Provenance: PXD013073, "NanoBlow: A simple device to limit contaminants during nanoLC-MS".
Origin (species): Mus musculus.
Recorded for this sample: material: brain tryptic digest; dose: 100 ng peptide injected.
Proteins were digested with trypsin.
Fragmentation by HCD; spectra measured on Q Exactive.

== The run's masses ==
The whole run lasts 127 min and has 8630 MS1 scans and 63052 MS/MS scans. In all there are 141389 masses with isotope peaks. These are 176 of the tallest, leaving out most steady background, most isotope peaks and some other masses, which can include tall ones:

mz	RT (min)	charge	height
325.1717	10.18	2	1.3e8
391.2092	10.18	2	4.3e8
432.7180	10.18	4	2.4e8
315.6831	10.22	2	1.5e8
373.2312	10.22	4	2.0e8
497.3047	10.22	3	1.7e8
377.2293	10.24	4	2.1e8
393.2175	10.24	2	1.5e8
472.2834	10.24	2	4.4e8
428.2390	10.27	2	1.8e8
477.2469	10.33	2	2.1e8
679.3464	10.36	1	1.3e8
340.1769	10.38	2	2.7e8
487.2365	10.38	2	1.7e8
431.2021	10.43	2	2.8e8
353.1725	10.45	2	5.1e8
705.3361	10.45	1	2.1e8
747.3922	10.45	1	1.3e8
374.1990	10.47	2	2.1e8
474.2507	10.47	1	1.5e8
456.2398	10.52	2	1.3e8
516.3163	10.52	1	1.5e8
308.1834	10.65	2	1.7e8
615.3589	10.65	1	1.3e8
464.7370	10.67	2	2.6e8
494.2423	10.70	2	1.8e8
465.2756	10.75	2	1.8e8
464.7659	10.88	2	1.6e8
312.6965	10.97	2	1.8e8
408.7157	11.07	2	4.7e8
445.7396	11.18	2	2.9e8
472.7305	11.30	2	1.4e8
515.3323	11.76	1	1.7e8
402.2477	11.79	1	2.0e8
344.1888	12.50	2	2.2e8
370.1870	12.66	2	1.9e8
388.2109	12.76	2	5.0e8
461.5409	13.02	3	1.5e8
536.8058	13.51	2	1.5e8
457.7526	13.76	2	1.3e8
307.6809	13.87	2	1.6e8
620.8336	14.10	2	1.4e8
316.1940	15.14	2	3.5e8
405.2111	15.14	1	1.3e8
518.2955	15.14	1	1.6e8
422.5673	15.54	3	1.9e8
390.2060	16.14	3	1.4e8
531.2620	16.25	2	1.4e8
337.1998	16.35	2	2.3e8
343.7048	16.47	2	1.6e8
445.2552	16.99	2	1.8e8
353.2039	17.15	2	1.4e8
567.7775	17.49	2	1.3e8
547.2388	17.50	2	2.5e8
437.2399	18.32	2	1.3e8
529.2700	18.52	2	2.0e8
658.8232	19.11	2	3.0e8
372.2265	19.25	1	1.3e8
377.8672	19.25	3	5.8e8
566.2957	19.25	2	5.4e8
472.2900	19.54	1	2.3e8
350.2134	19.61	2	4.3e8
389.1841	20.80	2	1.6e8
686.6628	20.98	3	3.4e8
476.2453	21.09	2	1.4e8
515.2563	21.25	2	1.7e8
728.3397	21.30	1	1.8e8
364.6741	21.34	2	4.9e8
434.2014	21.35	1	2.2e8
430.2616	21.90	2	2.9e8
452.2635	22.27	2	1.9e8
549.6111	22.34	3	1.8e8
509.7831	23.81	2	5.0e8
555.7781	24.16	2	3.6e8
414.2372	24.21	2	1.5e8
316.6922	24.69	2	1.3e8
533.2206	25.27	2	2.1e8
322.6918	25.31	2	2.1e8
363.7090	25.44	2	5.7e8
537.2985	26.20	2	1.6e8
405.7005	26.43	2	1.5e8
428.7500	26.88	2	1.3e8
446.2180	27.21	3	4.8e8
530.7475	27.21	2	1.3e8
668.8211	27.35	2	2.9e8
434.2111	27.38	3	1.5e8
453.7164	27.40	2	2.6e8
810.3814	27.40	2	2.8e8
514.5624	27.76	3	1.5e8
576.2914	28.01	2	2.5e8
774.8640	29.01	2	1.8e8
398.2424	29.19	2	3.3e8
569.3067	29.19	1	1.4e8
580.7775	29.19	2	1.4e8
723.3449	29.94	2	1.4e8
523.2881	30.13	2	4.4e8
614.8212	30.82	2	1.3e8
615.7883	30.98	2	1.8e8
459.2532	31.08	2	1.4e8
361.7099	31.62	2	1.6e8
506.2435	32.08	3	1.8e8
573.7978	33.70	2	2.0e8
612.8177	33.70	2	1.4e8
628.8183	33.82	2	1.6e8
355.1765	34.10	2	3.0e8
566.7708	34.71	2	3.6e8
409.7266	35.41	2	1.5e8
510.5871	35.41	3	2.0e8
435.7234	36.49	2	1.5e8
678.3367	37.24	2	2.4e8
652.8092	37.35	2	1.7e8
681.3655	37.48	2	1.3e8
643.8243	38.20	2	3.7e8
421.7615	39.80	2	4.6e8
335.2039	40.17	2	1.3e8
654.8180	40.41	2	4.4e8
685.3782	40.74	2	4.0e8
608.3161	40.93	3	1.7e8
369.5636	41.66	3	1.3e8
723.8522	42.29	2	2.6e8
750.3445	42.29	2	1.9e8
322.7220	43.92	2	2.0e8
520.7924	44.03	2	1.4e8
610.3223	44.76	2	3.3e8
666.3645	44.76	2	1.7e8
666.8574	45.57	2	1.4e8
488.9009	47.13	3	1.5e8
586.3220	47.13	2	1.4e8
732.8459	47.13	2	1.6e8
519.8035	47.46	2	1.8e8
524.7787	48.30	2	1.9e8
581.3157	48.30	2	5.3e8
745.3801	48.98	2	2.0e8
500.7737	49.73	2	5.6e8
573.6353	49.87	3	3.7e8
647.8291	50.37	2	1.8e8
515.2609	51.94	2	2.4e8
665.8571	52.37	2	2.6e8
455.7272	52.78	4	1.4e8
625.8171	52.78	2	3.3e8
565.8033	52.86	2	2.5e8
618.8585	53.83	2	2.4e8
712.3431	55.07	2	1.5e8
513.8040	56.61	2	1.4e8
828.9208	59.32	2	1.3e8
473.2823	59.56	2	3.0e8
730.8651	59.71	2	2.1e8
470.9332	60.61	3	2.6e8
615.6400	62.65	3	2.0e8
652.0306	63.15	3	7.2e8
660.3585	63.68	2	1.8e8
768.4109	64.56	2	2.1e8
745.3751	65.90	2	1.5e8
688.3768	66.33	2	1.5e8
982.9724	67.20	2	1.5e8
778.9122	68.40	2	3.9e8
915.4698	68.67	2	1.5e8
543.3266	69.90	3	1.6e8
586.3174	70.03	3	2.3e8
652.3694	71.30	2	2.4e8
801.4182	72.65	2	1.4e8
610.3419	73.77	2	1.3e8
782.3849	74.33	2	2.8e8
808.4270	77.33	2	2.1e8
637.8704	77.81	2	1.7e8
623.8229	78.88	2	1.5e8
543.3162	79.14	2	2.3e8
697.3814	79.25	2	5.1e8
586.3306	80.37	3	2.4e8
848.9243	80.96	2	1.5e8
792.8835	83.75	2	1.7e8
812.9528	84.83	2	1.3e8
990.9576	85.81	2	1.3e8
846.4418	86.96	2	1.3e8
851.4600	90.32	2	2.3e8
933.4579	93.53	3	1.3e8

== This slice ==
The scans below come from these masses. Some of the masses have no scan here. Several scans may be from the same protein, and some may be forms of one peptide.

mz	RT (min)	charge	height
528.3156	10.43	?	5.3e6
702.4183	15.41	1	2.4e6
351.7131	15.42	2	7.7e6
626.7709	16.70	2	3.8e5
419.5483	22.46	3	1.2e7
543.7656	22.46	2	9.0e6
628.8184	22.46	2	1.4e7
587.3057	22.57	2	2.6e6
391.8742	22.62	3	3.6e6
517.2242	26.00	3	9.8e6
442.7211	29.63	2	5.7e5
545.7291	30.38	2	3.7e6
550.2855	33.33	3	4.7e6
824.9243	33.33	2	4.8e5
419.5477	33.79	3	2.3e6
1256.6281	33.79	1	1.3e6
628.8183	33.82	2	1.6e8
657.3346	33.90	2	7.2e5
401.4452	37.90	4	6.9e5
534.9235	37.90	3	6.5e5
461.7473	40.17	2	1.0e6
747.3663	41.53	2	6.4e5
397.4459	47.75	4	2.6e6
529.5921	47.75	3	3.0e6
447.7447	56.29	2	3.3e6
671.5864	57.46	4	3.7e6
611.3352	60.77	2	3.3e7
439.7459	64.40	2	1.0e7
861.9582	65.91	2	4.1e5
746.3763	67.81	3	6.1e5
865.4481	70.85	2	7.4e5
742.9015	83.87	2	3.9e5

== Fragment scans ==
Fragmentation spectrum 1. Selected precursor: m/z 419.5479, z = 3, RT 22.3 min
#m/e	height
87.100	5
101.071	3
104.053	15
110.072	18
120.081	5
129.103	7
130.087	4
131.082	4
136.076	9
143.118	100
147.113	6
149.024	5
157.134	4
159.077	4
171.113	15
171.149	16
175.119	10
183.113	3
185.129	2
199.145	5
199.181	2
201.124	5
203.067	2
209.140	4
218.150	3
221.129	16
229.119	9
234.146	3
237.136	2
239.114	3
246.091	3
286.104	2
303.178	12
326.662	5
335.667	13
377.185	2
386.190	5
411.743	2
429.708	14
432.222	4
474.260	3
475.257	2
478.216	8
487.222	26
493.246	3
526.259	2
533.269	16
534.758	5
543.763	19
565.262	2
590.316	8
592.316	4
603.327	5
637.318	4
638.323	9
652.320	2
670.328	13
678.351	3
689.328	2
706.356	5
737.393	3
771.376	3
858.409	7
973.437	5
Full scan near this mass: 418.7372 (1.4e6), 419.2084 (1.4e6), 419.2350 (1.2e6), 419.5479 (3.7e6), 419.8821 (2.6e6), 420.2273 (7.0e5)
Fragment assignments: 101.071 [Q immonium] | 110.072 [H immonium] | 143.118 [a2] | 171.113 [b2] | 175.119 [y1] | 201.124 [internal ID-CO] | 203.067 [internal DS] | 229.119 [internal ID] | 239.114 [internal TH] | 303.178 [y2] | 326.662 [y5-H2O++] | 335.667 [y5++] | 377.185 [y6-H2O++] | 386.190 [y6++] | 429.708 [y7++] | 432.222 [y3] | 478.216 [y8-H2O++] | 487.222 [y8++] | 533.269 [y4] | 534.758 [y9-H2O++] | 543.763 [y9++] | 652.320 [y5-H2O] | 670.328 [y5] | 706.356 [b7-H2O] | 771.376 [y6] | 858.409 [y7] | 973.437 [y8]
Rank 1: GIIDSTHTEQR (confidence 99%)

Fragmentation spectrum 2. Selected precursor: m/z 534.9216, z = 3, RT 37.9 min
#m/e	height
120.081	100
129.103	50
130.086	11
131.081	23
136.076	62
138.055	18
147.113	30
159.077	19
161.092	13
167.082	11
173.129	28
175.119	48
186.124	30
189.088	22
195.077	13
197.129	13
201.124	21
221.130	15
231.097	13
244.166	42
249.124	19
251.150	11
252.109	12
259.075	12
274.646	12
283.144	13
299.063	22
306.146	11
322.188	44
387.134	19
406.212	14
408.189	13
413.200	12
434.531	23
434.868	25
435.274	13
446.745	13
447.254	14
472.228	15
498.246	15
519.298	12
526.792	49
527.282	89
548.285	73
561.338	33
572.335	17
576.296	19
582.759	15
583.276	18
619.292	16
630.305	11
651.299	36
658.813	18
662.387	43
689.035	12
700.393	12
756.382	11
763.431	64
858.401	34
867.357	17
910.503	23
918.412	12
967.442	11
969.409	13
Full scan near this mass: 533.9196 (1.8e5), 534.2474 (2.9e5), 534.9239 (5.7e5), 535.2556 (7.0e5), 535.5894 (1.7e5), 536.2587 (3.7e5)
Fragment assignments: 120.081 [F immonium] | 161.092 [a2] | 175.119 [y1] | 189.088 [b2] | 274.646 [y4++] | 322.188 [y2] | 434.531 [y10+++] | 434.868 [y10+++ iso1] | 472.228 [y11+++] | 548.285 [y4] | 651.299 [y10++] | 756.382 [y6] | 918.412 [b8]
Rank 1: TSIHNFM(+15.99)AHPEFR (confidence 99%)

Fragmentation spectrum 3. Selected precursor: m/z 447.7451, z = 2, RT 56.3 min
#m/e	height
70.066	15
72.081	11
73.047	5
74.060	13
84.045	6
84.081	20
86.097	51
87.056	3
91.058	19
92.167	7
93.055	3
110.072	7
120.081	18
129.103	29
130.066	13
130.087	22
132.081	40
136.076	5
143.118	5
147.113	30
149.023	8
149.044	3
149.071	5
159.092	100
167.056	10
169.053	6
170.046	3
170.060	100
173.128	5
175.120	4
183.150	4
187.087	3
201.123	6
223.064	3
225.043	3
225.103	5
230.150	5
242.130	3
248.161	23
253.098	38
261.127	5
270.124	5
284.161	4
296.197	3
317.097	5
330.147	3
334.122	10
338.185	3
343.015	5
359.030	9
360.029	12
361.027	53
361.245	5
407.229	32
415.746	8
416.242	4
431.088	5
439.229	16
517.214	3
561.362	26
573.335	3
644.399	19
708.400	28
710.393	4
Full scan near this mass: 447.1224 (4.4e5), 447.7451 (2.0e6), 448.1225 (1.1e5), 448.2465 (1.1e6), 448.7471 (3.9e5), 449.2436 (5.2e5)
Fragment assignments: 74.060 [T immonium] | 84.081 [K-NH3 immonium] | 86.097 [L/I immonium] | 129.103 [y1-H2O] | 130.087 [y1-NH3] | 147.113 [y1] | 159.092 [W immonium] | 230.150 [y2-H2O] | 248.161 [y2] | 270.124 [b2-CH4SO] | 334.122 [b2] | 361.245 [y3] | 415.746 [prec-CH4SO++] | 439.229 [prec-NH3++] | 561.362 [y5] | 644.399 [y6-CH4SO] | 708.400 [y6]
Rank 1: WM(+15.99)LSLTK (confidence 99%)

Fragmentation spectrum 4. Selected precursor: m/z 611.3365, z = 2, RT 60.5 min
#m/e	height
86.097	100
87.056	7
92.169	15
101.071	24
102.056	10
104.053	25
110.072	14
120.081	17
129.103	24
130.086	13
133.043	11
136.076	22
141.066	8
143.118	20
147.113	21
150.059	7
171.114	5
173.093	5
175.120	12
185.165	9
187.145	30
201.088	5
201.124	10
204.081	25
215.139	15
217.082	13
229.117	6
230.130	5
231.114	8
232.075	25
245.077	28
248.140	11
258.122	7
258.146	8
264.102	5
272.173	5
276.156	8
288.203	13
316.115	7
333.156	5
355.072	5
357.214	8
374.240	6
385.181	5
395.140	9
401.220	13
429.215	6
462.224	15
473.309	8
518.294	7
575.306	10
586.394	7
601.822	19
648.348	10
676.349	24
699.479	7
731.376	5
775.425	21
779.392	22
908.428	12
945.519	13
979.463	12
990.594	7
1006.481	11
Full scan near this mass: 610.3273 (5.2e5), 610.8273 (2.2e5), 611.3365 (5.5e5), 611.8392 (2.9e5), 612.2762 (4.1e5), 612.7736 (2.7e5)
Fragment assignments: 86.097 [L/I immonium] | 101.071 [Q immonium] | 129.103 [y1-H2O] | 130.086 [y1-NH3] | 133.043 [a1] | 136.076 [Y immonium] | 147.113 [y1] | 204.081 [a2] | 232.075 [b2] | 357.214 [y3-NH3] | 374.240 [y3] | 395.140 [b3] | 473.309 [y4] | 586.394 [y5] | 699.479 [y6] | 990.594 [y8]
Rank 1: C(+57.02)AYQILVQVK (confidence 99%)
Probably mixed in: QFGIVTIGEEK (2+), giving 276.156 [y2] | 333.156 [b3] | 462.224 [y4] | 575.306 [y5] | 676.349 [y6] | 775.425 [y7]

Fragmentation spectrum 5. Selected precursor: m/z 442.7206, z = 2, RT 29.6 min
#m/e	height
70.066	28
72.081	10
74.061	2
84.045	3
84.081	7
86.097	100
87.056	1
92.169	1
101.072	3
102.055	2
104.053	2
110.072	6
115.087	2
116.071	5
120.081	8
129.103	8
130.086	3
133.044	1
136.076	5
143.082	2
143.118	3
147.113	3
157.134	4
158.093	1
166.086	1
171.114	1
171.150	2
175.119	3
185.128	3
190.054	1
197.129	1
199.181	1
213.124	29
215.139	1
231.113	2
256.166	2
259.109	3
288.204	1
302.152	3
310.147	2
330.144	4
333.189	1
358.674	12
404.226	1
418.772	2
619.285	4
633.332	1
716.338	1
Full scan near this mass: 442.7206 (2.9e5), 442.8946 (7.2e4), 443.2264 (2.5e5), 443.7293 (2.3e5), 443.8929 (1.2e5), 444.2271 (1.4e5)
Fragment assignments: 70.066 [P immonium] | 86.097 [L/I immonium] | 115.087 [internal AA-CO] | 116.071 [y1] | 133.044 [C(cam) immonium] | 143.082 [internal AA] | 157.134 [a2] | 185.128 [b2] | 213.124 [y2] | 256.166 [b3]
Rank 1: IAAAGAGC(+57.02)PP (confidence 90%)

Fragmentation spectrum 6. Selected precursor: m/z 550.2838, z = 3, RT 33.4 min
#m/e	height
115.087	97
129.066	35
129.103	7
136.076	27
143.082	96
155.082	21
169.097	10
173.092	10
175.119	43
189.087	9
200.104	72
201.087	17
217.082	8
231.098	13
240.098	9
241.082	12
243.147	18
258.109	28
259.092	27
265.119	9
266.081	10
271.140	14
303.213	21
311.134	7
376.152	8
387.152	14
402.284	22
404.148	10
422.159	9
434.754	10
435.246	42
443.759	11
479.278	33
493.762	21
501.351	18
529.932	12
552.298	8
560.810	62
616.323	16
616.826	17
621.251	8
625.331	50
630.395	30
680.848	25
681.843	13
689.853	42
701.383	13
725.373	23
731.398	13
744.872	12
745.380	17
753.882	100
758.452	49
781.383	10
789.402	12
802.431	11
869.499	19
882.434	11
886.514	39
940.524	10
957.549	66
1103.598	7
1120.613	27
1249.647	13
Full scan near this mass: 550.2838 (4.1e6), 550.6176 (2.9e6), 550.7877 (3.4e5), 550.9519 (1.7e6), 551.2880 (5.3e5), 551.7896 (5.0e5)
Fragment assignments: 115.087 [a2] | 129.066 [internal AG] | 136.076 [Y immonium] | 143.082 [b2] | 173.092 [internal AE-CO] | 175.119 [y1] | 200.104 [b3] | 201.087 [internal AE] | 231.098 [internal EE-CO] | 240.098 [internal QE-H2O] | 241.082 [internal EE-H2O] | 243.147 [a4] | 258.109 [internal QE] | 259.092 [internal EE] | 271.140 [b4] | 303.213 [y2] | 387.152 [internal GAEE] | 402.284 [y3] | 404.148 [internal EEY-H2O] | 422.159 [internal EEY] | 434.754 [y7-H2O++] | 435.246 [y7-NH3++] | 443.759 [y7++] | 479.278 [y8++] | 501.351 [y4] | 552.298 [y9-NH3++] | 560.810 [y9++] | 616.323 [y10-H2O++] | 616.826 [y10-H2O++ iso1] | 625.331 [y10++] | 630.395 [y5] | 680.848 [y11-H2O++] | 689.853 [y11++] | 725.373 [y12++] | 744.872 [y13-H2O++] | 745.380 [y13-H2O++ iso1] | 753.882 [y13++] | 758.452 [y6] | 789.402 [y14++] | 886.514 [y7] | 940.524 [y8-NH3] | 957.549 [y8] | 1120.613 [y9] | 1249.647 [y10]
Rank 1: AAGAEEYAQQEVVKR (confidence 99%)

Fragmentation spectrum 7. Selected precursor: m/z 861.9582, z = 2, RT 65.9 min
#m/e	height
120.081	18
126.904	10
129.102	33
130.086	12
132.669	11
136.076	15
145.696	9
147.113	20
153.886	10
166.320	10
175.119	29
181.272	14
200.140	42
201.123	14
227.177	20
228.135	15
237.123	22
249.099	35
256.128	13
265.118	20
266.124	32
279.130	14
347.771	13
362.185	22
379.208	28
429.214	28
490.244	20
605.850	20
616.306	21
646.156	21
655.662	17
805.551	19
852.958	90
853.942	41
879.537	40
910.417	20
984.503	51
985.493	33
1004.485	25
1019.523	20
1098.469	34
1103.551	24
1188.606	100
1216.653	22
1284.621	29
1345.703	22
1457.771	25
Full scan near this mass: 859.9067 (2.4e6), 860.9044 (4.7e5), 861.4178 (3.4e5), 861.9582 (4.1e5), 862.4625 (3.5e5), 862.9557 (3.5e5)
Fragment assignments: 175.119 [y1] | 249.099 [b2-NH3] | 266.124 [b2] | 362.185 [b3-NH3] | 379.208 [b3] | 429.214 [y7-H2O++] | 490.244 [b4-NH3] | 852.958 [prec-H2O++] | 1004.485 [y8] | 1103.551 [y9] | 1216.653 [y10] | 1457.771 [y12]
Rank 1: QHLQLVEDETELLR (confidence 90%)

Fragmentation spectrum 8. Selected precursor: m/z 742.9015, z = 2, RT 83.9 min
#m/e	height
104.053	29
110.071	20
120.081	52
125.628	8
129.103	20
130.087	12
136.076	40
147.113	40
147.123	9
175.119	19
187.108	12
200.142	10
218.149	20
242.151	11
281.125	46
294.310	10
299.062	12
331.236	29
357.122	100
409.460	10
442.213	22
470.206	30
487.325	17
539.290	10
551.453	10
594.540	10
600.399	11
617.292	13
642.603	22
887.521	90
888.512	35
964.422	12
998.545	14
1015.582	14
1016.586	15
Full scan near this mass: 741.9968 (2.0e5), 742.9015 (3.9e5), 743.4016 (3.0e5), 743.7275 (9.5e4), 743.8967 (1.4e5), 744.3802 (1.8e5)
Fragment assignments: 104.053 [M immonium] | 129.103 [y1-H2O] | 130.087 [y1-NH3] | 147.113 [y1] | 200.142 [y2-H2O] | 218.149 [y2] | 242.151 [internal LQ] | 331.236 [y3] | 357.122 [b3] | 442.213 [a4] | 470.206 [b4] | 487.325 [y5] | 600.399 [y6] | 887.521 [y9] | 998.545 [y10-NH3] | 1015.582 [y10] | 1016.586 [y10 iso1]
Rank 1: (-17.03)-QNMLQGTEIGVLAK (confidence 99%)

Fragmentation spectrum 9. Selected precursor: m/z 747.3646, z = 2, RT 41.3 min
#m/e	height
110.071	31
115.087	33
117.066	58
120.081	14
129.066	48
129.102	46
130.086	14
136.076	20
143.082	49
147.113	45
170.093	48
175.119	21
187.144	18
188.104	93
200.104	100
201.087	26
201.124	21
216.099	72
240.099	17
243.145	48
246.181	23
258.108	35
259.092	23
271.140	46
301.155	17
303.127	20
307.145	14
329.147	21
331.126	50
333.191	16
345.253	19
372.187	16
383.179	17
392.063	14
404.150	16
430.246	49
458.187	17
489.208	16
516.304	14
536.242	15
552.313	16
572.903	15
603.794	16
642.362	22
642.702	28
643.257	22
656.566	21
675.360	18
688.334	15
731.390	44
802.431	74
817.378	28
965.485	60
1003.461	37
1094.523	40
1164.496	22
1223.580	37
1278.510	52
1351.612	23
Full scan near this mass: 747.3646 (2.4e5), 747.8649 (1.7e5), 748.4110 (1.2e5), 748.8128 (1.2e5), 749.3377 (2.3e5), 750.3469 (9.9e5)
Compared with scan 6, the neutral mass is about 155.11 Da lighter. The peaks in common include scan 6's b2, b3 and b4. Shifted by that mass: that scan's y7 to 731.390 (y6 here), y8 to 802.431 (y7 here), y9 to 965.485 (y8 here), y10 to 1094.523 (y9 here).
Fragment assignments: 115.087 [a2] | 129.102 [y1-H2O] | 130.086 [y1-NH3] | 136.076 [Y immonium] | 143.082 [b2] | 147.113 [y1] | 200.104 [b3] | 240.099 [internal GAE-H2O] | 243.145 [a4] | 246.181 [y2] | 258.108 [internal GAE] | 271.140 [b4] | 329.147 [internal AQ(+0.98)Q] | 345.253 [y3] | 458.187 [internal AQ(+0.98)QE] | 731.390 [y6] | 802.431 [y7] | 965.485 [y8] | 1094.523 [y9] | 1223.580 [y10]
Rank 1: AAGAEEYAQ(+0.98)QEVVK (confidence 55%) or AAGAEEYAQQ(+0.98)EVVK (confidence 45%)

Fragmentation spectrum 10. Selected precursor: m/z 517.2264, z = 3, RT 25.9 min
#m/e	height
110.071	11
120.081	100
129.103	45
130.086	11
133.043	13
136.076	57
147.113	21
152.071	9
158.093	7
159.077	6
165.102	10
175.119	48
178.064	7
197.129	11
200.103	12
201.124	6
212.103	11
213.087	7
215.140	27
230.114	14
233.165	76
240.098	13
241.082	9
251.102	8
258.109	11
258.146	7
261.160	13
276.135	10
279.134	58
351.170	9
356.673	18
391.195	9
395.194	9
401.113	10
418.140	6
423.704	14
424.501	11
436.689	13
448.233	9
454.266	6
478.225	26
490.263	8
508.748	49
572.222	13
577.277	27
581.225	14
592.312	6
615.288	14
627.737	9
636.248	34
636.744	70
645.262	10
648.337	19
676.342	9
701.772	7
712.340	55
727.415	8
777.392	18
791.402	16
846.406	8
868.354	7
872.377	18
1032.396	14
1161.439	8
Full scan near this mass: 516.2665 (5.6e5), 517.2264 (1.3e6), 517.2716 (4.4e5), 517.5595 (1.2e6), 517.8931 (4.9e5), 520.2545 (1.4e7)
Fragment assignments: 110.071 [H immonium] | 120.081 [F immonium] | 133.043 [C(cam) immonium] | 158.093 [y1-NH3] | 175.119 [y1] | 233.165 [a2] | 261.160 [b2] | 276.135 [internal FQ] | 356.673 [y6++] | 391.195 [y3] | 418.140 [internal QEC(+57.02)] | 436.689 [y7++] | 478.225 [y4] | 572.222 [y9-H2O++] | 581.225 [y9++] | 615.288 [y5] | 636.248 [y10-H2O++] | 636.744 [y10-NH3++] | 645.262 [y10++] | 712.340 [y6] | 872.377 [y7] | 1032.396 [y8] | 1161.439 [y9]
Rank 1: LFQEC(+57.02)C(+57.02)PHSTDR (confidence 99%)
Probably mixed in: QETVEC(+57.02)LR (2+), giving 258.109 [b2] | 448.233 [y3] | 577.277 [y4] | 676.342 [y5] | 777.392 [y6]

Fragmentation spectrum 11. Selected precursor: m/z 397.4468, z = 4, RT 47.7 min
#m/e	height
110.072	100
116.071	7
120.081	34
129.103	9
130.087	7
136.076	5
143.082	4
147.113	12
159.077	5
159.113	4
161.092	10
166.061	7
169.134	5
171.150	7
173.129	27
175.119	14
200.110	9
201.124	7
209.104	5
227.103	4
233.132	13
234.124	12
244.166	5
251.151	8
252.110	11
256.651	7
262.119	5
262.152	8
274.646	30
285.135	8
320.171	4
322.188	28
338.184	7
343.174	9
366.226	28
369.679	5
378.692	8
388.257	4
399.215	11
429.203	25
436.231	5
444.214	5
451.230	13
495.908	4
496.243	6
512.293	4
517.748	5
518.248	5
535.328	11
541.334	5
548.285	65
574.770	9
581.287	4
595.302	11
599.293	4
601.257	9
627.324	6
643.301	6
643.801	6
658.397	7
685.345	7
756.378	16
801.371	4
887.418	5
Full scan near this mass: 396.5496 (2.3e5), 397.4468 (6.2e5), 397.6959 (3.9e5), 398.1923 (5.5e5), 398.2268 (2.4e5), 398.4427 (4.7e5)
Against scan 2, the neutral mass is about 15.98 Da lighter. Recurring here: scan 2's y1, y2, y4, y4++ and y6. Moved by the same mass, divided by the ion's charge: that scan's y10++ to 643.301, y10+++ to 429.203.
Fragment assignments: 110.072 [H immonium] | 120.081 [F immonium] | 161.092 [a2] | 173.129 [internal SI-CO] | 175.119 [y1] | 201.124 [internal SI] | 209.104 [internal AH] | 227.103 [internal PE] | 234.124 [internal NF-CO] | 251.151 [internal IH] | 252.110 [internal HN] | 262.119 [internal NF] | 274.646 [y4++] | 320.171 [internal SIH-H2O] | 322.188 [y2] | 338.184 [internal SIH] | 343.174 [y5++] | 378.692 [y6++] | 429.203 [y10+++] | 444.214 [y7++] | 451.230 [y3] | 495.908 [y12+++] | 496.243 [y12+++ iso1] | 517.748 [y8++] | 518.248 [y8++ iso1] | 548.285 [y4] | 574.770 [y9++] | 643.301 [y10++] | 643.801 [y10++ iso1] | 685.345 [y5] | 756.378 [y6] | 887.418 [y7]
Rank 1: TSIHNFMAHPEFR (confidence 99%)

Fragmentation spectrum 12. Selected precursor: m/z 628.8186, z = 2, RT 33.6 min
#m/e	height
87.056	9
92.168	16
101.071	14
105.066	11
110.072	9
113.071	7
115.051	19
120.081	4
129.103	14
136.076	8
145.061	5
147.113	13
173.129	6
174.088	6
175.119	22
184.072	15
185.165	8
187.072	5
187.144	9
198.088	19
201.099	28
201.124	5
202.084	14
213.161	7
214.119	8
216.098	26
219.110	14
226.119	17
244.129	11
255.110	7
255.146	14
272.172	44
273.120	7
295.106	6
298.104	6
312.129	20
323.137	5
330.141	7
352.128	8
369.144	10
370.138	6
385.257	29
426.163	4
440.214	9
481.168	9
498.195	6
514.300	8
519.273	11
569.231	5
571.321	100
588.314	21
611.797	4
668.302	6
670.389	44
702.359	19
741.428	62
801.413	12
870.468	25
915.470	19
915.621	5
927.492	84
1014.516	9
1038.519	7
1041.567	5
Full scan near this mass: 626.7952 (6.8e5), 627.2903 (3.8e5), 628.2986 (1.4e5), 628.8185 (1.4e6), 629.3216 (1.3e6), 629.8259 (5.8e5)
Fragment assignments: 87.056 [a2] | 101.071 [Q immonium] | 115.051 [b2] | 145.061 [internal GS] | 174.088 [a3] | 175.119 [y1] | 184.072 [b3-H2O] | 187.072 [internal GE] | 198.088 [internal SQ-H2O] | 202.084 [b3] | 216.098 [internal SQ] | 255.110 [internal GSQ-H2O] | 255.146 [y2-NH3] | 272.172 [y2] | 273.120 [internal GSQ] | 312.129 [b4-H2O] | 330.141 [b4] | 370.138 [b5-NH3] | 385.257 [y3] | 498.195 [b6-H2O] | 514.300 [y4] | 519.273 [y10-H2O++] | 569.231 [b7-H2O] | 571.321 [y5] | 668.302 [b8-H2O] | 670.389 [y6] | 741.428 [y7] | 870.468 [y8] | 927.492 [y9] | 1038.519 [y10-NH3]
Rank 1: GGSQGEAVGELPR (confidence 99%)

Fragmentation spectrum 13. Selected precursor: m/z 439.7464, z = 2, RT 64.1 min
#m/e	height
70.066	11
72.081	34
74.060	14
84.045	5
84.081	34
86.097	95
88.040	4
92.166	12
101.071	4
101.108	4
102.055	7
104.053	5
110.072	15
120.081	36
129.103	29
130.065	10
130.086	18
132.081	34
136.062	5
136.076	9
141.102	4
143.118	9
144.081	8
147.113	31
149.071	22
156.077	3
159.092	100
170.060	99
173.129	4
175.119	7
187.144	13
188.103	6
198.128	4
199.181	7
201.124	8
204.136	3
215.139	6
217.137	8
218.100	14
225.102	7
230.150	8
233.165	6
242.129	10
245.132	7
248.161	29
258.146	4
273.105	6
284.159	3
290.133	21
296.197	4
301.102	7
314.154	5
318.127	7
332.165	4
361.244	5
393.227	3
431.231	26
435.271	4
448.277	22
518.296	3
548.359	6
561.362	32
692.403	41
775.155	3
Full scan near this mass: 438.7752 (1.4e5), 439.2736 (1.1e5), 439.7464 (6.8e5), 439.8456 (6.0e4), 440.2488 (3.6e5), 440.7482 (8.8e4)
Relative to scan 3, the neutral mass is about 16.00 Da lighter. Recurring here: that scan's y1, y2, y3 and y5. Shifted by that mass: scan 3's b2 to 318.127, y6 to 692.403.
Fragment assignments: 74.060 [T immonium] | 84.081 [K-NH3 immonium] | 86.097 [L/I immonium] | 101.108 [K immonium] | 104.053 [M immonium] | 129.103 [y1-H2O] | 130.086 [y1-NH3] | 147.113 [y1] | 159.092 [W immonium] | 173.129 [internal LS-CO] | 187.144 [internal LT-CO] | 201.124 [internal LS] | 215.139 [internal LT] | 217.137 [internal ML-CO] | 230.150 [y2-H2O] | 245.132 [internal ML] | 248.161 [y2] | 290.133 [a2] | 314.154 [internal MLS-H2O] | 318.127 [b2] | 332.165 [internal MLS] | 361.244 [y3] | 431.231 [prec-NH3++] | 448.277 [y4] | 561.362 [y5] | 692.403 [y6]
Rank 1: WMLSLTK (confidence 99%)

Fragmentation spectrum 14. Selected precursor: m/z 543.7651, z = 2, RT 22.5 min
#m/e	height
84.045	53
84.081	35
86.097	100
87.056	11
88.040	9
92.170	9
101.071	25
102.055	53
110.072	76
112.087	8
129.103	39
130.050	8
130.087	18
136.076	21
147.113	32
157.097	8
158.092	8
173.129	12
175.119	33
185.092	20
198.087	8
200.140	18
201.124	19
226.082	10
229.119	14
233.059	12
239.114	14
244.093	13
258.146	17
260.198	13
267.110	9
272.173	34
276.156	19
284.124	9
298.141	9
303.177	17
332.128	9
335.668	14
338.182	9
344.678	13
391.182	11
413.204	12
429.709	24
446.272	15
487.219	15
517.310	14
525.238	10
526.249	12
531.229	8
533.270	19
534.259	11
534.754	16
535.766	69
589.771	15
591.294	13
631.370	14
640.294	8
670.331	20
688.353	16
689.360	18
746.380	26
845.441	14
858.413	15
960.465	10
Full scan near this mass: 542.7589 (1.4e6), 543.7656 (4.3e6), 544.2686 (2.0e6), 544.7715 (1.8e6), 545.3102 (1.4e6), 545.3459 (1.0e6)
Compared with scan 1, the neutral mass is about 170.11 Da lighter. The two peak together, so the shorter may have broken off the longer in the ion source. Recurring here: that scan's y1, y2, y4, y5, y5++, y7, y7++ and y8++.
Fragment assignments: 84.045 [E-H2O immonium] | 86.097 [L/I immonium] | 88.040 [D immonium] | 101.071 [Q immonium] | 102.055 [E immonium] | 110.072 [H immonium] | 112.087 [R-NH3 immonium] | 158.092 [y1-NH3] | 175.119 [y1] | 201.124 [a2] | 229.119 [b2] | 298.141 [b3-H2O] | 303.177 [y2] | 335.668 [y5++] | 429.709 [y7++] | 487.219 [y8++] | 533.270 [y4] | 534.754 [prec-H2O++] | 670.331 [y5] | 858.413 [y7]
Rank 1: IDSTHTEQR (confidence 99%)

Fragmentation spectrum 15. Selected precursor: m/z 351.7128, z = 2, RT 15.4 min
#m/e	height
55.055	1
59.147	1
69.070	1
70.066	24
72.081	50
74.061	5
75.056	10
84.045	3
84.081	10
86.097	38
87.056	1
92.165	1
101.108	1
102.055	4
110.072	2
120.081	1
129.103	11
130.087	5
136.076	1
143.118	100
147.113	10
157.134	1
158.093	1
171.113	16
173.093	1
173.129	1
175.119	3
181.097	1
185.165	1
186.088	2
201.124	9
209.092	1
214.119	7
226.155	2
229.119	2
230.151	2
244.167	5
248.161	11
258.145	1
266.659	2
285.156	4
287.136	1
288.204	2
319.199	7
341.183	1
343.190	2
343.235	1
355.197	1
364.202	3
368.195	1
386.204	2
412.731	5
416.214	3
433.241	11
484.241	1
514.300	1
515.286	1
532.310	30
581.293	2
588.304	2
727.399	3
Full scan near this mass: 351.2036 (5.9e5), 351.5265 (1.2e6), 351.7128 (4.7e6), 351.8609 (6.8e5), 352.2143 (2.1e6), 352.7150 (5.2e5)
Fragment assignments: 72.081 [V immonium] | 74.061 [T immonium] | 84.081 [K-NH3 immonium] | 86.097 [L/I immonium] | 87.056 [N immonium] | 101.108 [K immonium] | 129.103 [y1-H2O] | 130.087 [y1-NH3] | 143.118 [a2] | 147.113 [y1] | 158.093 [internal NA-CO] | 171.113 [b2] | 173.093 [internal AT] | 186.088 [internal NA] | 214.119 [internal VN] | 230.151 [y2-H2O] | 248.161 [y2] | 258.145 [y5-NH3++] | 266.659 [y5++] | 285.156 [internal VNA] | 287.136 [internal NAT] | 319.199 [y3] | 386.204 [internal VNAT] | 416.214 [y4-NH3] | 433.241 [y4] | 514.300 [y5-H2O] | 515.286 [y5-NH3] | 532.310 [y5]
Rank 1: GIVNATK (confidence 99%)

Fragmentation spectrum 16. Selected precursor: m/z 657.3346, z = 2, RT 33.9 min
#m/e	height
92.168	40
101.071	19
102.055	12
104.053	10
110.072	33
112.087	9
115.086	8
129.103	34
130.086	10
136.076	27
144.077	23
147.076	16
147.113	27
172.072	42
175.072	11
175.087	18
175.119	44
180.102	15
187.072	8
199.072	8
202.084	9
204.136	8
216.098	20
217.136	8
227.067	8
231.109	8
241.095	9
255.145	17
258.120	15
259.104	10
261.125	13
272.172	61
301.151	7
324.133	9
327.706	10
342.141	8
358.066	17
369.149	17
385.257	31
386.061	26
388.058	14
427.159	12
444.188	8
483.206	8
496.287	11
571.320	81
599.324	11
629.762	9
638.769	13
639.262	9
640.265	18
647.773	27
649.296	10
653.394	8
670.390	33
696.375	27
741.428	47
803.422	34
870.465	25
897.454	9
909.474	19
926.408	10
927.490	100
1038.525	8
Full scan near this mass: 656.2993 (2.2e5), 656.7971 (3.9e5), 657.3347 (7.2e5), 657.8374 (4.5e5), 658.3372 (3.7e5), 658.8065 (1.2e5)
Against scan 12, this peptide measures about 57.03 Da heavier. Shared peaks include scan 12's y1, y2, y3, y5, y6, y7, y8 and y9.
Fragment assignments: 101.071 [Q immonium] | 102.055 [E immonium] | 112.087 [R-NH3 immonium] | 144.077 [a2] | 172.072 [b2] | 175.119 [y1] | 187.072 [internal GE] | 216.098 [internal SQ] | 231.109 [a3] | 241.095 [b3-H2O] | 255.145 [y2-NH3] | 259.104 [b3] | 272.172 [y2] | 369.149 [b4-H2O] | 385.257 [y3] | 427.159 [b5-NH3] | 444.188 [b5] | 496.287 [y4-H2O] | 571.320 [y5] | 670.390 [y6] | 741.428 [y7] | 870.465 [y8] | 909.474 [y9-H2O] | 927.490 [y9] | 1038.525 [y10-NH3]
Rank 1: (+57.02)-GGSQGEAVGELPR (confidence 70%)

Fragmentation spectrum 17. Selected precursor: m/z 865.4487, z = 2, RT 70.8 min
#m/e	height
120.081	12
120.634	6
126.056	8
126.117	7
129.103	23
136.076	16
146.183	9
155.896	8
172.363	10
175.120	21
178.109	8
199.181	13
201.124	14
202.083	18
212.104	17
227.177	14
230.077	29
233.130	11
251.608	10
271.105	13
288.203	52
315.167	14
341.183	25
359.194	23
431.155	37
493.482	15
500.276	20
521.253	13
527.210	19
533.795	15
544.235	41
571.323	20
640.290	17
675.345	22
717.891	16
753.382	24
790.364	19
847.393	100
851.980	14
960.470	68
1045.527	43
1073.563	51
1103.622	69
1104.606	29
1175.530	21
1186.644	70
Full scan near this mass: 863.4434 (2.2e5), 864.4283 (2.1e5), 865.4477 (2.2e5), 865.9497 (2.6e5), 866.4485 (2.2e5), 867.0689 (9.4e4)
Fragment assignments: 175.120 [y1] | 199.181 [internal II-CO] | 202.083 [a2] | 227.177 [internal II] | 230.077 [b2] | 288.203 [y2] | 315.167 [internal SNI] | 431.155 [b4] | 527.210 [b5-NH3] | 544.235 [b5] | 640.290 [b6-NH3] | 675.345 [y6] | 753.382 [b7-NH3] | 790.364 [y7] | 847.393 [y8] | 960.470 [y9] | 1073.563 [y10] | 1186.644 [y11]
Rank 1: DNSNIILLGDSQGDLR (confidence 99%)

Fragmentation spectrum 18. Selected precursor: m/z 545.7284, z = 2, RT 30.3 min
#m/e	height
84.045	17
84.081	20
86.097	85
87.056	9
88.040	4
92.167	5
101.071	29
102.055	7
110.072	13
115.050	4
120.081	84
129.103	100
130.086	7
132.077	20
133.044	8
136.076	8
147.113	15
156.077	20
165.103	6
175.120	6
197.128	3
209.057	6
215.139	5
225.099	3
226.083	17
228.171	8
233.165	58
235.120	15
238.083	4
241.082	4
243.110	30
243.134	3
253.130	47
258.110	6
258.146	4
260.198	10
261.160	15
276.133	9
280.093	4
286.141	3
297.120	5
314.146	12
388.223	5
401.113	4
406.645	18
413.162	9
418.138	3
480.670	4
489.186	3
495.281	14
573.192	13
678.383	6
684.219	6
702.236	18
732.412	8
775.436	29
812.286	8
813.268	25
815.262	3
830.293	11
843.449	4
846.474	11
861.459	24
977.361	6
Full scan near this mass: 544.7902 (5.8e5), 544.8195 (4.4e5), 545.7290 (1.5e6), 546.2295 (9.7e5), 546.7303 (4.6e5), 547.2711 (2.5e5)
Compared with scan 10, the neutral mass is about 459.22 Da lighter. The peaks in common include that scan's b2. Shifted by that mass: scan 10's y5 to 156.077 (y1 here), y6 to 253.130 (y2 here), y7 to 413.162 (y3 here), y8 to 573.192 (y4 here), y9 to 702.236 (y5 here).
Fragment assignments: 84.045 [E-H2O immonium] | 86.097 [L/I immonium] | 101.071 [Q immonium] | 102.055 [E immonium] | 110.072 [H immonium] | 120.081 [F immonium] | 133.044 [C(cam) immonium] | 156.077 [y1] | 233.165 [a2] | 235.120 [y2-H2O] | 253.130 [y2] | 258.110 [internal QE] | 261.160 [b2] | 276.133 [internal FQ] | 406.645 [y6-H2O++] | 413.162 [y3] | 418.138 [internal QEC(+57.02)] | 480.670 [y7-NH3++] | 489.186 [y7++] | 573.192 [y4] | 684.219 [y5-H2O] | 702.236 [y5] | 812.286 [y6-H2O] | 813.268 [y6-NH3] | 830.293 [y6] | 977.361 [y7]
Rank 1: LFQEC(+57.02)C(+57.02)PH (confidence 99%)

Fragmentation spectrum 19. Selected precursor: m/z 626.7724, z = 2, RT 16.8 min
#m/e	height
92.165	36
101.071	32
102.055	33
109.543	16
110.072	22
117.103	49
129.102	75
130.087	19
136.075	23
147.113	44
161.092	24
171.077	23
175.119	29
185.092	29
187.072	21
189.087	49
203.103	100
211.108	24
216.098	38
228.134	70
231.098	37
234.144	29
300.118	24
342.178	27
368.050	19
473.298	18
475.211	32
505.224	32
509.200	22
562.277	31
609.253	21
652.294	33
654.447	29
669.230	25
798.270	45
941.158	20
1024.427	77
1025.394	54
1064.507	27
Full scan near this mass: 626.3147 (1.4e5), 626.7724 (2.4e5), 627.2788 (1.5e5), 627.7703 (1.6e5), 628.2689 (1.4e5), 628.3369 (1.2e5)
Fragment assignments: 101.071 [Q immonium] | 102.055 [E immonium] | 129.102 [y1-H2O] | 130.087 [y1-NH3] | 147.113 [y1] | 211.108 [b2-NH3] | 228.134 [b2] | 342.178 [b3] | 509.200 [y4] | 669.230 [y5] | 798.270 [y6] | 1025.394 [y8]
Rank 1: VQNIEC(+57.02)DSC(+57.02)K (confidence 99%)

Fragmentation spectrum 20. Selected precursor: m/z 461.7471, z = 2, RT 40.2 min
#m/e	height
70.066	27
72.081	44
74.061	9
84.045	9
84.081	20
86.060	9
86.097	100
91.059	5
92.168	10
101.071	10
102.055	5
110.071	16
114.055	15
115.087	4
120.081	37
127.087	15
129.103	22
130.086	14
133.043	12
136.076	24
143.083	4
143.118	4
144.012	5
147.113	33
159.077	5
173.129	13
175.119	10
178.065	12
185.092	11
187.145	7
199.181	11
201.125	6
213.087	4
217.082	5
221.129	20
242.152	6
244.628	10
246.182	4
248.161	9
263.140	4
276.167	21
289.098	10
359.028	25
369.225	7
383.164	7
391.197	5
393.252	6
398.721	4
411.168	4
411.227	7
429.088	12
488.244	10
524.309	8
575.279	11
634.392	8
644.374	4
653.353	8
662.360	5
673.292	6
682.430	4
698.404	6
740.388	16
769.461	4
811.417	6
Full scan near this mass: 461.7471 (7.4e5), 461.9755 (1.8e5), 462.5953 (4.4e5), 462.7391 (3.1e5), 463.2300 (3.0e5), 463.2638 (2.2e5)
Fragment assignments: 72.081 [V immonium] | 84.045 [Q-NH3 immonium] | 84.081 [K-NH3 immonium] | 86.097 [L/I immonium] | 101.071 [Q immonium] | 120.081 [F immonium] | 129.103 [y1-H2O] | 130.086 [y1-NH3] | 133.043 [a1] | 147.113 [y1] | 246.182 [y2] | 289.098 [b2] | 393.252 [y3] | 634.392 [y5]
Rank 1: C(+57.02)QLQFVK (confidence 90%)

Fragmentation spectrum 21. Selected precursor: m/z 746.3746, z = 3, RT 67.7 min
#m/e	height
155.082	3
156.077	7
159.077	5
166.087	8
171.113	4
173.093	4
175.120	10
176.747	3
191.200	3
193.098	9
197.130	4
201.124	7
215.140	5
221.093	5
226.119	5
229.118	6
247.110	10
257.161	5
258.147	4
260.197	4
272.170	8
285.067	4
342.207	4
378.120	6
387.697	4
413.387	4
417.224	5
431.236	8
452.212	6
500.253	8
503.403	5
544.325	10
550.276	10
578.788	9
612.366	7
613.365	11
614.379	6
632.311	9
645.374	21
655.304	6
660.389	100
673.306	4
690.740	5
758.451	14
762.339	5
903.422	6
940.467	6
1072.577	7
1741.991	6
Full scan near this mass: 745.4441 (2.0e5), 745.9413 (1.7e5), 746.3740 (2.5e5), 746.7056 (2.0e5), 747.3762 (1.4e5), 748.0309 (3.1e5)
Fragment assignments: 175.120 [y1] | 247.110 [b2] | 417.224 [b4] | 431.236 [y3] | 500.253 [b5-H2O] | 544.325 [y4] | 645.374 [y5] | 758.451 [y6] | 903.422 [b8] | 1072.577 [y9]
Rank 1: VM(+15.99)VATQQEMMDAQLTLQQR (confidence 90%)

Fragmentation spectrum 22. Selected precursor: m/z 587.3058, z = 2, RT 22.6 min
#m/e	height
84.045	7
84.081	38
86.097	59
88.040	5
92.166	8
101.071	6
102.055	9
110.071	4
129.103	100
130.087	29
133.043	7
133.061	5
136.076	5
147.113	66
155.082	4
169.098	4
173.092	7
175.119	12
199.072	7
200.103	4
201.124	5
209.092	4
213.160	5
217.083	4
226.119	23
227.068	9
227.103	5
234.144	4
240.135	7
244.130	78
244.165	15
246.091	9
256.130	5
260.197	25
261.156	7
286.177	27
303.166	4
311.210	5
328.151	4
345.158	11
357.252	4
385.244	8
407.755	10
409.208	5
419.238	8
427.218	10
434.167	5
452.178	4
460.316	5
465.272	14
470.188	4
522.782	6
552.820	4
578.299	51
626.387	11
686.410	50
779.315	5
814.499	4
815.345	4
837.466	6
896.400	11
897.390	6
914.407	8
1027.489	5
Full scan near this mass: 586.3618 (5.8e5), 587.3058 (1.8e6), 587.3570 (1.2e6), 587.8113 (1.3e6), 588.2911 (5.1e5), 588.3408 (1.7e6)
Fragment assignments: 84.045 [E-H2O immonium] | 84.081 [K-NH3 immonium] | 86.097 [L/I immonium] | 88.040 [D immonium] | 102.055 [a1] | 129.103 [y1-H2O] | 130.087 [y1-NH3] | 147.113 [y1] | 201.124 [internal TV] | 209.092 [internal PE-H2O] | 213.160 [internal VI] | 217.083 [a2] | 227.068 [b2-H2O] | 227.103 [internal PE] | 244.130 [internal DK] | 260.197 [y2] | 286.177 [y5-H2O++] | 328.151 [internal PET] | 407.755 [y7++] | 427.218 [internal PETV] | 460.316 [y4] | 465.272 [y8++] | 470.188 [b4-H2O] | 522.782 [y9++] | 578.299 [prec-H2O++] | 686.410 [y6] | 814.499 [y7] | 815.345 [b7] | 896.400 [b8-H2O] | 897.390 [b8-NH3] | 914.407 [b8] | 1027.489 [b9]
Rank 1: EDDKPETVIK (confidence 99%)

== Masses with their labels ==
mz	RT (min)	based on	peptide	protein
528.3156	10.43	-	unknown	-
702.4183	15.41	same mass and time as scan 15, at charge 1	GIVNATK	Ndufa9
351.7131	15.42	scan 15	GIVNATK	Ndufa9
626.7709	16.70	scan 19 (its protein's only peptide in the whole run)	VQNIEC(+57.02)DSC(+57.02)K	Fam185a (rests on one peptide)
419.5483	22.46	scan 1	GIIDSTHTEQR	Atp2b2
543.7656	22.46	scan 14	IDSTHTEQR	Atp2b2
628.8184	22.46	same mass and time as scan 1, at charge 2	GIIDSTHTEQR	Atp2b2
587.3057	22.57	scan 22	EDDKPETVIK	Ak3
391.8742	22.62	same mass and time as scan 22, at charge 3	EDDKPETVIK	Ak3
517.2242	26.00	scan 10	LFQEC(+57.02)C(+57.02)PHSTDR	Hnrnpk
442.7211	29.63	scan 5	IAAAGAGC(+57.02)PP	Mgll
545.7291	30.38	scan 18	LFQEC(+57.02)C(+57.02)PH	Hnrnpk
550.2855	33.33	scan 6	AAGAEEYAQQEVVKR	Cnp
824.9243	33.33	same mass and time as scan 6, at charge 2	AAGAEEYAQQEVVKR	Cnp
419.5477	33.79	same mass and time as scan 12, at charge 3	GGSQGEAVGELPR	Cnp
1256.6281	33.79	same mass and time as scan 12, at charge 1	GGSQGEAVGELPR	Cnp
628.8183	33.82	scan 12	GGSQGEAVGELPR	Cnp
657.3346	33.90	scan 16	(+57.02)-GGSQGEAVGELPR (uncertain)	Cnp, if the peptide is right
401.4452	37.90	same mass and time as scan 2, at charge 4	TSIHNFM(+15.99)AHPEFR	Atp2b2
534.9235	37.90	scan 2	TSIHNFM(+15.99)AHPEFR	Atp2b2
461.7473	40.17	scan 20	C(+57.02)QLQFVK	Mtcl3 (or a close relative)
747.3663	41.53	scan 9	AAGAEEYAQ(+0.98)QEVVK (site uncertain)	Cnp
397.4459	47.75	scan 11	TSIHNFMAHPEFR	Atp2b2
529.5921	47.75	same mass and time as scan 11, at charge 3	TSIHNFMAHPEFR	Atp2b2
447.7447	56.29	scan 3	WM(+15.99)LSLTK	Cnp
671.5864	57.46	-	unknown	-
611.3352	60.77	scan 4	C(+57.02)AYQILVQVK	Ppp5c
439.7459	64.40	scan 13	WMLSLTK	Cnp
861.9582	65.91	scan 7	QHLQLVEDETELLR	Mtcl3
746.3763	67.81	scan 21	VM(+15.99)VATQQEMMDAQLTLQQR	Ndufb7
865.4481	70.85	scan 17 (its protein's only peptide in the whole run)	DNSNIILLGDSQGDLR	Nt5c3a (rests on one peptide)
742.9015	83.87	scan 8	(-17.03)-QNMLQGTEIGVLAK	Ak3

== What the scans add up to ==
- Scans 1, 2, 11 and 14: 3 peptides of Plasma membrane calcium-transporting ATPase 2 (Atp2b2, Q9R0K7). These scans cover residues 757-767 and 1117-1129 of its 1198 residues.
- Scans 3, 6, 9, 12 and 13: 4 peptides of 2',3'-cyclic-nucleotide 3'-phosphodiesterase (Cnp, P16330). These scans cover residues 261-275, 356-368 and 379-385 of its 420 residues. Scan 16 may belong here too.
- Scans 7 and 20: 2 peptides of Microtubule cross-linking factor 3 (Mtcl3, Q6NZL0). These scans cover residues 525-531 and 645-658 of its 945 residues. 1 of the peptides could also come from a close relative.
- Scans 8 and 22: 2 peptides of GTP:AMP phosphotransferase AK3, mitochondrial (Ak3, Q9WTP7). These scans cover residues 44-57 and 162-171 of its 227 residues.
- Scans 10 and 18: 2 peptides of Heterogeneous nuclear ribonucleoprotein K (Hnrnpk, P61979). These scans cover residues 180-191 of its 463 residues.